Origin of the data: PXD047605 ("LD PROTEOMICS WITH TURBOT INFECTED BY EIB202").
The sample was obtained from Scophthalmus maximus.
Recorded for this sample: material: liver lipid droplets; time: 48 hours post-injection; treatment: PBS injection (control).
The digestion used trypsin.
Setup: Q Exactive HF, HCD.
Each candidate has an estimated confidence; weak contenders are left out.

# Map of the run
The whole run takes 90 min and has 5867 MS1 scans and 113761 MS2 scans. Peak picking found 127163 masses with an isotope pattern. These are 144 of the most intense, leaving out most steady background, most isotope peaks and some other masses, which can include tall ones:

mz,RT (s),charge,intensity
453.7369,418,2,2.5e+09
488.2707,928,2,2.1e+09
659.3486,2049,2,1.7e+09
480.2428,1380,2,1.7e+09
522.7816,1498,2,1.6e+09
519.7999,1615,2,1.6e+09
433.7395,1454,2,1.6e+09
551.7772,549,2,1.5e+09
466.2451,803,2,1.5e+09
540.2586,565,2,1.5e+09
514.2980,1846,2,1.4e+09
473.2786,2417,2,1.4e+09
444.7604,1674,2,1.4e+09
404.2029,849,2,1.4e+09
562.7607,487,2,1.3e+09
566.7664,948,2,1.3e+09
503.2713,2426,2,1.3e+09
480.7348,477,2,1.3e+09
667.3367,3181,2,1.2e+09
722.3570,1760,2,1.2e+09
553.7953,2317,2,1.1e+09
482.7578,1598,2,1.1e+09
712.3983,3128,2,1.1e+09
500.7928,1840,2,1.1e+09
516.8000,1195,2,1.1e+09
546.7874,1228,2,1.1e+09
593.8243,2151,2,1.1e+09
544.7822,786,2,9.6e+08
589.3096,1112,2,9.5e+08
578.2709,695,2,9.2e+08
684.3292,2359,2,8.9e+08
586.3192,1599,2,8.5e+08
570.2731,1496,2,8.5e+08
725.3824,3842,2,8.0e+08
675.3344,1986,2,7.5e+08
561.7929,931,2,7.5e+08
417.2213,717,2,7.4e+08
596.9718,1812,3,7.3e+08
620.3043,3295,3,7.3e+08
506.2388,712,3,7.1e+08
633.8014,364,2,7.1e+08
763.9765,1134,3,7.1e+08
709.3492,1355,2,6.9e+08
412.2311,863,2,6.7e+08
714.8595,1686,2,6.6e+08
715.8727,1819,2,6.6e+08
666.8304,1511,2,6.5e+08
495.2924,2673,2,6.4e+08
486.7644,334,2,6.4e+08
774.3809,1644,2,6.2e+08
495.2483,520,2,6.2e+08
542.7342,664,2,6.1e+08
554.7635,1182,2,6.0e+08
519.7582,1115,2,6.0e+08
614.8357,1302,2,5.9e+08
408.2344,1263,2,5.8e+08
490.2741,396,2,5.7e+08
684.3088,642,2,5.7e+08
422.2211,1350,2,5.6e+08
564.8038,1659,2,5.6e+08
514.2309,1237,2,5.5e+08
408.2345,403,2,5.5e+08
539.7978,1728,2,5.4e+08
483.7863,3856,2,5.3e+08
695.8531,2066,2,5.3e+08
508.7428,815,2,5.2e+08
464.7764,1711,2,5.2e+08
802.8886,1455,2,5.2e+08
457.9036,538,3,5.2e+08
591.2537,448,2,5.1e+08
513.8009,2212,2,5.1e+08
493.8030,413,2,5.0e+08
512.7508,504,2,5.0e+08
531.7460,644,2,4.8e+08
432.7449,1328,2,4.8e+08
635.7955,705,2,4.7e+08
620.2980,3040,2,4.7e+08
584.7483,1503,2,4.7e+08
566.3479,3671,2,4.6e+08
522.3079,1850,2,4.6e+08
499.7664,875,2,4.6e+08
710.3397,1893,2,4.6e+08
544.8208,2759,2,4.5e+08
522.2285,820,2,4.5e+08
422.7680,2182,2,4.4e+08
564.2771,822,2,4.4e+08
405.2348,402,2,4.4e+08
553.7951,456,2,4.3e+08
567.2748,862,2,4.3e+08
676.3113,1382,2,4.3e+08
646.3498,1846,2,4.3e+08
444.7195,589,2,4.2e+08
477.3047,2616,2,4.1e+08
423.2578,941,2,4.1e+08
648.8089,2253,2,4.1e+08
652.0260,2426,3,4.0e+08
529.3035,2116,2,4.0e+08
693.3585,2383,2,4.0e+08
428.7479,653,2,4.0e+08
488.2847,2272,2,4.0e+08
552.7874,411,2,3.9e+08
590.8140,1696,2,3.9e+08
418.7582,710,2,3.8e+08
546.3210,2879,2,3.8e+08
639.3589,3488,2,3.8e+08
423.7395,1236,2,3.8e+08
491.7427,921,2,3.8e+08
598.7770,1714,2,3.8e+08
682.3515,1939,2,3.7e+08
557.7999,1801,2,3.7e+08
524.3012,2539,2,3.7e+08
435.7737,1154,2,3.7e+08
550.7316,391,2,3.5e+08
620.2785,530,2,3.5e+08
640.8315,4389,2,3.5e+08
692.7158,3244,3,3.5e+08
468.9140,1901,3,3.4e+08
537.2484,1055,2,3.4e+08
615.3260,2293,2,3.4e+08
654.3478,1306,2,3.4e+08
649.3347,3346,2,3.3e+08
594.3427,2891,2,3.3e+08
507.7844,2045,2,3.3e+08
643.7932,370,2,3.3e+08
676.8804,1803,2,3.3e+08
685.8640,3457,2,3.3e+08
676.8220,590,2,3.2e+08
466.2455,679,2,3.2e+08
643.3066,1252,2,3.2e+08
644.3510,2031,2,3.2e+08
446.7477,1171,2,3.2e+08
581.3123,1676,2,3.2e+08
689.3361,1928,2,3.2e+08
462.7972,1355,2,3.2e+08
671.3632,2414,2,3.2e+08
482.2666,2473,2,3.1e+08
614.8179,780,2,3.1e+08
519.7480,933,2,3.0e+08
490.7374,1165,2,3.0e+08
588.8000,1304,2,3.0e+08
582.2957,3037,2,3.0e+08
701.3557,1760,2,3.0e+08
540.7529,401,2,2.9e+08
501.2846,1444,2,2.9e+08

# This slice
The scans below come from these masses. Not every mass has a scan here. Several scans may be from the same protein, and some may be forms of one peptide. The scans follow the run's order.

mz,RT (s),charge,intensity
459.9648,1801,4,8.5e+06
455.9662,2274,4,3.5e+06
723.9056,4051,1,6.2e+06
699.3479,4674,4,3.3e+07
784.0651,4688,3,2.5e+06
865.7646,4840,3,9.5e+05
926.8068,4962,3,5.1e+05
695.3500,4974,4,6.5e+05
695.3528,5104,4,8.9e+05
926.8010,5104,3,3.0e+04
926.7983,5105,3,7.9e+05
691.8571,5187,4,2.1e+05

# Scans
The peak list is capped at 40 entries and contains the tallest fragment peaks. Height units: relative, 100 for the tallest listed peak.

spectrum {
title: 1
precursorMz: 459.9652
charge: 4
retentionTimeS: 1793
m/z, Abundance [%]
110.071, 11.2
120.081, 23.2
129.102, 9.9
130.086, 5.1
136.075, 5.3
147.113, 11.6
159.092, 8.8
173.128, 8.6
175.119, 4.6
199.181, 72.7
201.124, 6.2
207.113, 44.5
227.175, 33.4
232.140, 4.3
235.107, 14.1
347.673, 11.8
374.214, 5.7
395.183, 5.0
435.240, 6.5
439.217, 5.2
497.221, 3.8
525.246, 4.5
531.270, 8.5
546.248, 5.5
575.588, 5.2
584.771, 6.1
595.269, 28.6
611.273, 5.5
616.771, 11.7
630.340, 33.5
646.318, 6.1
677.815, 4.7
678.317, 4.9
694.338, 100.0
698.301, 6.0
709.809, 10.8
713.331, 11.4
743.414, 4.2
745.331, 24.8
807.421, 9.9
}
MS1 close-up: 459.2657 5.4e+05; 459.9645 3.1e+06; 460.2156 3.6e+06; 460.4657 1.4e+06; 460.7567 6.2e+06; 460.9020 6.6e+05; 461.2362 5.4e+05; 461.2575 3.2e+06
Call: ISFAWHIM(+15.99)HSGDYEK, 99%
Identified fragments:
ion	m/z
y12^2+	745.33
imm. F	120.08
y10^2+	616.77
y1	147.11
y12-CH4SO^2+	713.33
imm. H	110.07
y11^2+	709.81
y1-H2O	129.10
imm. W	159.09
a2	173.13
b2	201.12
y10-CH4SO^2+	584.77
y6	698.30
y5	611.27
y13^3+	546.25
imm. Y	136.08
y3	439.22
y1-NH3	130.09
int. AWH	395.18
y11-CH4SO^2+ iso1	678.32
y11-CH4SO^2+	677.82
y12^3+	497.22
Probable second peptide in the scan: LIVC(+57.02)LM(+15.99)R (2+), giving y1 175.12, b2 227.18, y3 435.24, y4 595.27, y5 694.34, y6 807.42

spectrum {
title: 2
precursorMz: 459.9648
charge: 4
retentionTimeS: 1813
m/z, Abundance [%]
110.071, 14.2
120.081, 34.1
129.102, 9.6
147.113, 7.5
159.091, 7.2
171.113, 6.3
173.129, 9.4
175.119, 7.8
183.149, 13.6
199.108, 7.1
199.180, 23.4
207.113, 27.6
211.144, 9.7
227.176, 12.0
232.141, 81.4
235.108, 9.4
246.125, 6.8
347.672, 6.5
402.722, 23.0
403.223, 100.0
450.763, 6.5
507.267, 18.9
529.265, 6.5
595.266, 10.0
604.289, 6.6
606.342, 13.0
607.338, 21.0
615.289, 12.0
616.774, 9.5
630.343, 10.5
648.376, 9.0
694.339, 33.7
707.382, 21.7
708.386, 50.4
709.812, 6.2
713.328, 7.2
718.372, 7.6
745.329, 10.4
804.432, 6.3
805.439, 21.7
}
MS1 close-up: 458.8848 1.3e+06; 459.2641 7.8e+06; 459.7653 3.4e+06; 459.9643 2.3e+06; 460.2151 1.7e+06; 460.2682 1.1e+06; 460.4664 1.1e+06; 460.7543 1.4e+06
The same precursor as scan 1 and at about the same time. Recurring here: scan 1's y1, y10^2+, y11^2+ and y12^2+.
Call: ISFAWHIM(+15.99)HSGDYEK, 90%
Identified fragments:
ion	m/z
imm. F	120.08
imm. H	110.07
y12^2+	745.33
y1-H2O	129.10
y10^2+	616.77
a2	173.13
y1	147.11
y12-CH4SO^2+	713.33
imm. W	159.09
y11^2+	709.81

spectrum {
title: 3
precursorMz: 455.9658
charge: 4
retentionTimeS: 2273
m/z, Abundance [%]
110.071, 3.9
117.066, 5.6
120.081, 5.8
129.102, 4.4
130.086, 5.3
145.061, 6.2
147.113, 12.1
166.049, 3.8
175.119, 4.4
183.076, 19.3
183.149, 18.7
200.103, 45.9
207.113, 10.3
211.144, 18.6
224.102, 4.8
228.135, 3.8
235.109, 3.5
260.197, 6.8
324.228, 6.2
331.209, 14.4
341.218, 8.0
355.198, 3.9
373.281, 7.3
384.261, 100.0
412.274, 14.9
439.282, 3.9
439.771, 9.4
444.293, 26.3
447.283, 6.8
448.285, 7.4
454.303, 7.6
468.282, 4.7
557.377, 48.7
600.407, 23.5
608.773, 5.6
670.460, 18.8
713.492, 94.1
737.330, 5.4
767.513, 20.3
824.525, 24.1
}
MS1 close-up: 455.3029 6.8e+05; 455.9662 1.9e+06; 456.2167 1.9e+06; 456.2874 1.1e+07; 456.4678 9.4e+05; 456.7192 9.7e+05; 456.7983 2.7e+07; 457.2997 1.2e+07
Against scan 2, the neutral mass is about 16.00 Da lighter. Recurring here: scan 2's y1. Shifted by that mass, divided by the ion's charge: that scan's y10^2+ to 608.77, y12^2+ to 737.33.
Call: ISFAWHIMHSGDYEK, 60%
Identified fragments:
ion	m/z
y1	147.11
imm. F	120.08
y10^2+	608.77
y12^2+	737.33
y1-NH3	130.09
y1-H2O	129.10
imm. H	110.07

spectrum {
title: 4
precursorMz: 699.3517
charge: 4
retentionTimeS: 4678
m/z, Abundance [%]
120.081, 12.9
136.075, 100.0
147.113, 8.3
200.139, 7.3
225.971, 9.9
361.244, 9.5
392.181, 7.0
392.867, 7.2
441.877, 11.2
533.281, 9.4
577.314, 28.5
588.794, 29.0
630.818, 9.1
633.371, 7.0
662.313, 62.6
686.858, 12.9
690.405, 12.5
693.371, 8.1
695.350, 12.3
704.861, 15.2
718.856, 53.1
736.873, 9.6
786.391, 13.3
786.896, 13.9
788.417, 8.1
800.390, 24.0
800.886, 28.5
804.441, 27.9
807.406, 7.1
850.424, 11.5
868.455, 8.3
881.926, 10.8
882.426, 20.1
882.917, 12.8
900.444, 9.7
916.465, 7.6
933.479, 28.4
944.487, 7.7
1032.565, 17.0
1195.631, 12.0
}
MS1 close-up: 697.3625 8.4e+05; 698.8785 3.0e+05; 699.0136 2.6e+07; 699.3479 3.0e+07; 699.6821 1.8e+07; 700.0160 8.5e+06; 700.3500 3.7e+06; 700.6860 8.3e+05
Call: KFDFIHM(+15.99)IQM(+15.99)LYYVENLTDTIK, 99%
Identified fragments:
ion	m/z
imm. Y	136.08
b10^2+	662.31
b11^2+	718.86
b9^2+	588.79
y5	577.31
y13-H2O^2+	800.89
y8	933.48
y7	804.44
b12^2+	800.39
b13^2+ iso1	882.43
y9	1032.57
imm. F	120.08
y6	690.41
y10	1195.63
b10^3+	441.88
b13^2+	881.93
y3	361.24
y1	147.11
b6	788.42
y8-NH3	916.47
b9^3+	392.87
int. YVE	392.18

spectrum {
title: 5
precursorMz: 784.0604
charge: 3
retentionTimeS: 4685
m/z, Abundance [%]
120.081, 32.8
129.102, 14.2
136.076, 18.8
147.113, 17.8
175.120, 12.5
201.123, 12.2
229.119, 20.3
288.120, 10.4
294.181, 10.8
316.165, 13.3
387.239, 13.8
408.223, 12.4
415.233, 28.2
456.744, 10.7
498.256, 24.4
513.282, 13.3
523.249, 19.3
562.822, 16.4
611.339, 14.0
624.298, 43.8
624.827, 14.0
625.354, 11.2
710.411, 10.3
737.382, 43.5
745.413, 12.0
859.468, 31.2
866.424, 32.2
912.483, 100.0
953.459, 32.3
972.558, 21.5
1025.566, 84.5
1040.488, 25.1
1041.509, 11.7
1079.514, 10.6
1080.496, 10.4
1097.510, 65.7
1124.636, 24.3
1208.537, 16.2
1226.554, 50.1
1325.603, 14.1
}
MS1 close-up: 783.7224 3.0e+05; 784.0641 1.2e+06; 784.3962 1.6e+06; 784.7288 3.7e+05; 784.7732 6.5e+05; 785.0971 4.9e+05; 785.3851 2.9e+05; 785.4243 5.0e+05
Call: FPAVPITADIVEGSSELTDNFK, 90%
Identified fragments:
ion	m/z
b9	912.48
b10	1025.57
y10	1097.51
y11	1226.55
y5	624.30
y6	737.38
imm. F	120.08
y8	953.46
y7	866.42
b4	415.23
y9	1040.49
int. PITAD	498.26
b11	1124.64
int. DI	229.12
y4	523.25
y1	147.11
y11-H2O	1208.54
y1-H2O	129.10
int. PITADI	611.34
a4	387.24
b3	316.17
y3	408.22
int. DI-CO	201.12
y2	294.18
int. TAD	288.12

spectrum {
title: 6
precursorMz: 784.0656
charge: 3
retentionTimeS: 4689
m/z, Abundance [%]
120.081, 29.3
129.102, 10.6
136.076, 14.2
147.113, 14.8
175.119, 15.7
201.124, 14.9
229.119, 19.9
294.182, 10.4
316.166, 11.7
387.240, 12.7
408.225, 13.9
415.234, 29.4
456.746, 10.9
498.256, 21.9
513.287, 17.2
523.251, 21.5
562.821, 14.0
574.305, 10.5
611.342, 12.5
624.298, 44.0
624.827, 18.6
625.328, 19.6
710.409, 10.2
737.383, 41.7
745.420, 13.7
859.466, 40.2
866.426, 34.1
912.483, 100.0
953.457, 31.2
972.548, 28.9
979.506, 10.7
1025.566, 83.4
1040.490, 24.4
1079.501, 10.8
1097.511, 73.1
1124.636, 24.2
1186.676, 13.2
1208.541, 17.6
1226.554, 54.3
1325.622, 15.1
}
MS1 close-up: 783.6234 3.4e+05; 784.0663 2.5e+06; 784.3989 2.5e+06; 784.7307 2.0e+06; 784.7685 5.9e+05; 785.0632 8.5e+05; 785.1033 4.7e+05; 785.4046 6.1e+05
The same precursor as scan 5 and at about the same time. Recurring here: scan 5's y4, y5, y6, y7, y8, y9, y10 and y11.
Call: FPAVPITADIVEGSSELTDNFK, 99%
Identified fragments:
ion	m/z
b9	912.48
b10	1025.57
y10	1097.51
y11	1226.55
y5	624.30
y6	737.38
y7	866.43
y8	953.46
b4	415.23
imm. F	120.08
y9	1040.49
b11	1124.64
int. PITAD	498.26
y4	523.25
int. DI	229.12
y11-H2O	1208.54
y12	1325.62
int. DI-CO	201.12
y1	147.11
y3	408.23
a4	387.24
int. PITADI	611.34
b3	316.17
y10-H2O	1079.50
y1-H2O	129.10
y2	294.18

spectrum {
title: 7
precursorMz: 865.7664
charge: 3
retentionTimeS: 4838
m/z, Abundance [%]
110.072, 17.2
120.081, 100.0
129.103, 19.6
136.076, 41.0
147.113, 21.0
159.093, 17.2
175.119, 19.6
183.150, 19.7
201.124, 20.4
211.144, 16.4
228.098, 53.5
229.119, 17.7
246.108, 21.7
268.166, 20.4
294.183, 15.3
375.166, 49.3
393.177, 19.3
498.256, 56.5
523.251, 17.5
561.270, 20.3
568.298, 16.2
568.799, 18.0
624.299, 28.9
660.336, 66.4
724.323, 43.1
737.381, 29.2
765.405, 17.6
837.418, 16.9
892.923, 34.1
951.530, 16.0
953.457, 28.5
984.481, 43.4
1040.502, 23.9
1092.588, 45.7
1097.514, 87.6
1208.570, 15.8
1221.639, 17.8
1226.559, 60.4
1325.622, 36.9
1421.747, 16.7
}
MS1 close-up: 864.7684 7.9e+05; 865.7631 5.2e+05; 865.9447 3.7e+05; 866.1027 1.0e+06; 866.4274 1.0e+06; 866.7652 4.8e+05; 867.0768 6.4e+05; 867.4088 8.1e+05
Compared with scan 6, this peptide measures about 245.10 Da heavier. Shared peaks include that scan's y4, y5, y6, y8, y9, y10, y11 and y12. Moved by the same mass: that scan's b3 to 561.27 (b5 here), b4 to 660.34 (b6 here).
Call: (+57.02)-STFPAVPITADIVEGSSELTDNFK, 75%
Identified fragments:
ion	m/z
imm. F	120.08
y10	1097.51
b6	660.34
y11	1226.56
int. PITAD	498.26
b2-H2O	228.10
b3-H2O	375.17
y12	1325.62
y6	737.38
y5	624.30
y8	953.46
y9	1040.50
b2	246.11
y1	147.11
int. DI-CO	201.12
int. PAV	268.17
b5	561.27
int. PI-CO	183.15
y1-H2O	129.10
b3	393.18
int. DI	229.12
y4	523.25
int. PI	211.14
y2	294.18

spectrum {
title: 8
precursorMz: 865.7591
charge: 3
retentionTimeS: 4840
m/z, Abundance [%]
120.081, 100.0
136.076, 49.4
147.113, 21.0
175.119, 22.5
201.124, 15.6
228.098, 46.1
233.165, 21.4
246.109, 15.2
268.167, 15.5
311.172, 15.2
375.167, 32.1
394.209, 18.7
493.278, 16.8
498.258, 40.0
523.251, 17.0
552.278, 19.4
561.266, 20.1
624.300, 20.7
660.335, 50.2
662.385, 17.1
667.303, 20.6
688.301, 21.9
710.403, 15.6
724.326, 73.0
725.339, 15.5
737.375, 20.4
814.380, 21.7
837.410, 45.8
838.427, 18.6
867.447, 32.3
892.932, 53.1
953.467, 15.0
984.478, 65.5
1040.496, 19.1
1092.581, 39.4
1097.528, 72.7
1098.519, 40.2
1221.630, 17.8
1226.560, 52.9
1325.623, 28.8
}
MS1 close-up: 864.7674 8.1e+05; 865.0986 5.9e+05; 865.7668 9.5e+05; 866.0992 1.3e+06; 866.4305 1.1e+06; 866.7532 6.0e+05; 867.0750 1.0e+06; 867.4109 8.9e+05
Call: (+57.02)-STFPAVPITADIVEGSSELTDNFK, 35%
Identified fragments:
ion	m/z
imm. F	120.08
y10	1097.53
y11	1226.56
b6	660.34
b2-H2O	228.10
int. PITAD	498.26
b3-H2O	375.17
y12	1325.62
y1	147.11
y5	624.30
y6	737.38
b5	561.27
y9	1040.50
y4	523.25
int. PAV	268.17
b2	246.11
y8	953.47

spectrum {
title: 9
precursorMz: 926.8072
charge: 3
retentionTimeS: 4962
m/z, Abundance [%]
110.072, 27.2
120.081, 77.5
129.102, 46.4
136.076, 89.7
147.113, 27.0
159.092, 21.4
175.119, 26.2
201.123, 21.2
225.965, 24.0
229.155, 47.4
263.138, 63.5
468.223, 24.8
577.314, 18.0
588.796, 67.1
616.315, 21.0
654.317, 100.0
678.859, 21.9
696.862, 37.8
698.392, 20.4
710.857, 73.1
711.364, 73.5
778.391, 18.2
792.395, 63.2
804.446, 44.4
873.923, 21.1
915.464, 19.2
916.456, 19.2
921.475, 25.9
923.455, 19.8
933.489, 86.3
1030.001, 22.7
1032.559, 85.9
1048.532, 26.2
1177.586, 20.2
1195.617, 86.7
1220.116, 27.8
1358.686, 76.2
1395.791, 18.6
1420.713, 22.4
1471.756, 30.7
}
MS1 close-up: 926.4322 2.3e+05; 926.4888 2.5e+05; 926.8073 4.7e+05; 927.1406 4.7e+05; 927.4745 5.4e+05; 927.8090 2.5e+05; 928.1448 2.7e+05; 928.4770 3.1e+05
Compared with scan 4, the neutral mass is about 15.98 Da lighter. The peaks in common include scan 4's b9^2+, y1, y5, y7, y8, y9 and y10. Shifted by that mass, divided by the ion's charge: that scan's b10^2+ to 654.32, b11^2+ to 710.86, b12^2+ to 792.40, b13^2+ to 873.92.
Call: KFDFIHM(+15.99)IQMLYYVENLTDTIK, 90%
Identified fragments:
ion	m/z
b10^2+	654.32
imm. Y	136.08
y10	1195.62
y8	933.49
y9	1032.56
imm. F	120.08
y11	1358.69
b11^2+ iso1	711.36
b11^2+	710.86
b9^2+	588.80
int. YV	263.14
b12^2+	792.40
y1-H2O	129.10
y7	804.45
y12	1471.76
imm. H	110.07
y1	147.11
b8	1048.53
b7^2+	468.22
b11	1420.71
b13^2+	873.92
b14^2+	923.46
y8-NH3	916.46
y5	577.31

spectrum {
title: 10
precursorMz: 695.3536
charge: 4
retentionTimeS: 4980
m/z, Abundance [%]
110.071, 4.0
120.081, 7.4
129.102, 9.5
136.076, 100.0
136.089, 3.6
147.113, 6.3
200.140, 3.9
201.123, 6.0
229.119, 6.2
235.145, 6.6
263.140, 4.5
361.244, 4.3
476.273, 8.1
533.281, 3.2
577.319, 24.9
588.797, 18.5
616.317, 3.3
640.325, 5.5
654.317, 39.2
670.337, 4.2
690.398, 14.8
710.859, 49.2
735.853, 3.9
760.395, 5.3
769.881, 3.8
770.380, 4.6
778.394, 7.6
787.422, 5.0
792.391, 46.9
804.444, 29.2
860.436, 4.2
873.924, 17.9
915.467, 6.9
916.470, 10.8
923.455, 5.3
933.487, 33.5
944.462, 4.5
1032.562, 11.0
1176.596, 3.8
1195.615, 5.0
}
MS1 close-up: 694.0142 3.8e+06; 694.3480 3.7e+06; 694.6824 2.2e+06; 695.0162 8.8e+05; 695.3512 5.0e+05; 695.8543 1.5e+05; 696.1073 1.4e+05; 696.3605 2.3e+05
Same neutral mass as scan 9, at another charge and at about the same time. Shared peaks include that scan's b13^2+, b14^2+, y1, y5, y7, y8, y9 and y10.
Call: KFDFIHM(+15.99)IQMLYYVENLTDTIK, 99%
Identified fragments:
ion	m/z
imm. Y	136.08
b11^2+	710.86
b12^2+	792.39
b10^2+	654.32
y8	933.49
y7	804.44
y5	577.32
b9^2+	588.80
b13^2+	873.92
y6	690.40
y9	1032.56
y8-NH3	916.47
y1-H2O	129.10
y4	476.27
imm. F	120.08
int. YV-CO	235.15
y1	147.11
int. VE	229.12
int. VE-CO	201.12
b14^2+	923.46
y10	1195.62
y7-NH3	787.42
int. YV	263.14
y3	361.24
imm. H	110.07
b9	1176.60

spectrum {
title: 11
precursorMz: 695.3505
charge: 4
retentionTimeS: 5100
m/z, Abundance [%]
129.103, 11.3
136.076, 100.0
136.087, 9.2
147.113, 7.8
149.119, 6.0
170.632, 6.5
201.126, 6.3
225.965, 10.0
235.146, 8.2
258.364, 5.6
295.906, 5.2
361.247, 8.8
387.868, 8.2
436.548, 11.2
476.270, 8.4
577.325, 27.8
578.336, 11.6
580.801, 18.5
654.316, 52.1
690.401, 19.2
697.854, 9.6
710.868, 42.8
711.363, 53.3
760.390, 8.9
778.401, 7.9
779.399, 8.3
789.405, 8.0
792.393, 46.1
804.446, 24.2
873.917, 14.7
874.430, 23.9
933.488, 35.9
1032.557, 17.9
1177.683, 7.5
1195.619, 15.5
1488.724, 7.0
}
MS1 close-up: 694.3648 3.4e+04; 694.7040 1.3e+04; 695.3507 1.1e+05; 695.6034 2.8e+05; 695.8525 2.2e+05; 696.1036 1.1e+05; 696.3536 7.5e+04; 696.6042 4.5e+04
The same precursor as scan 10, but 2 min later. A modification may sit on another residue here, which would move the fragments between the two sites. The peaks in common include that scan's y3, y4, y5, y6, y7, y8, y9 and y10.
Call: KFDFIHMIQM(+15.99)LYYVENLTDTIK, 95%
Identified fragments:
ion	m/z
imm. Y	136.08
b11^2+ iso1	711.36
b10^2+	654.32
b12^2+	792.39
b11^2+	710.87
y8	933.49
y5	577.33
y7	804.45
y6	690.40
b9^2+	580.80
y9	1032.56
y10	1195.62
b13^2+	873.92
y1-H2O	129.10
b10^3+	436.55
y3	361.25
y4	476.27
y1	147.11

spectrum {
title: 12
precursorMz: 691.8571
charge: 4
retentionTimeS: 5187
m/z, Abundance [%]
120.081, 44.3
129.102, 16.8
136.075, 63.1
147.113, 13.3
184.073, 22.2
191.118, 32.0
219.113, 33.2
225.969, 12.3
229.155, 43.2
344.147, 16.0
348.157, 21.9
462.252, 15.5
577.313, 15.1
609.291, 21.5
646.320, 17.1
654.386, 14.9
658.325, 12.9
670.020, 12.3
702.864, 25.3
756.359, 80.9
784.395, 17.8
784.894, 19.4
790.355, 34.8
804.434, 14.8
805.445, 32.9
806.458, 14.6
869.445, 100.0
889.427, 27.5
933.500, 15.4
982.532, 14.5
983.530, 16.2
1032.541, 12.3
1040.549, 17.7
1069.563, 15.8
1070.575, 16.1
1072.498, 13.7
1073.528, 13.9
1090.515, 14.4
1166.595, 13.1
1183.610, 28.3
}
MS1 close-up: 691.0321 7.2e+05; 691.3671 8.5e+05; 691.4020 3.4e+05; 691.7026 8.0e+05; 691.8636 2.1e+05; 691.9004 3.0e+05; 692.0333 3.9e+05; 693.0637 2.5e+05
Call: KFDFIHMIQMLYYVENLTDTIK picked at isotope +2, 90%
Identified fragments:
ion	m/z
imm. Y	136.08
imm. F	120.08
b11^2+	702.86
b12^2+ iso1	784.89
b12^2+	784.40
b10^2+	646.32
y1-H2O	129.10
y8	933.50
y5	577.31
y7	804.43
y1	147.11
b8	1032.54

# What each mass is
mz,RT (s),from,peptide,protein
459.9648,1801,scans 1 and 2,ISFAWHIM(+15.99)HSGDYEK,Histamine N-methyltransferase (A0A8D2ZLF9)
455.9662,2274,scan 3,ISFAWHIMHSGDYEK (uncertain),"Histamine N-methyltransferase (A0A8D2ZLF9), if the peptide is right"
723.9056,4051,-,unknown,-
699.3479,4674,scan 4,KFDFIHM(+15.99)IQM(+15.99)LYYVENLTDTIK,Histamine N-methyltransferase (A0A8D2ZLF9)
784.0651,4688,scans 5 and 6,FPAVPITADIVEGSSELTDNFK,Histamine N-methyltransferase (A0A8D2ZLF9)
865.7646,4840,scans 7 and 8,(+57.02)-STFPAVPITADIVEGSSELTDNFK (uncertain),"Histamine N-methyltransferase (A0A8D2ZLF9), if the peptide is right"
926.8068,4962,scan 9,KFDFIHM(+15.99)IQMLYYVENLTDTIK,Histamine N-methyltransferase (A0A8D2ZLF9)
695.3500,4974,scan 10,KFDFIHM(+15.99)IQMLYYVENLTDTIK,Histamine N-methyltransferase (A0A8D2ZLF9)
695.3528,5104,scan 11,KFDFIHMIQM(+15.99)LYYVENLTDTIK,Histamine N-methyltransferase (A0A8D2ZLF9)
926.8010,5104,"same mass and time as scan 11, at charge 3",KFDFIHMIQM(+15.99)LYYVENLTDTIK,Histamine N-methyltransferase (A0A8D2ZLF9)
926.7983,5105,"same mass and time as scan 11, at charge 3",KFDFIHMIQM(+15.99)LYYVENLTDTIK,Histamine N-methyltransferase (A0A8D2ZLF9)
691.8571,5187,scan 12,KFDFIHMIQMLYYVENLTDTIK picked at isotope +2,Histamine N-methyltransferase (A0A8D2ZLF9)

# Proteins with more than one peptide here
- Scans 1, 2, 4, 5, 6, 9, 10, 11 and 12: 3 peptides of Histamine N-methyltransferase (LOC118282524, A0A8D2ZLF9). These scans cover residues 359-380, 392-406 and 416-437 of its 572 residues. Scans 3, 7 and 8 may belong here too.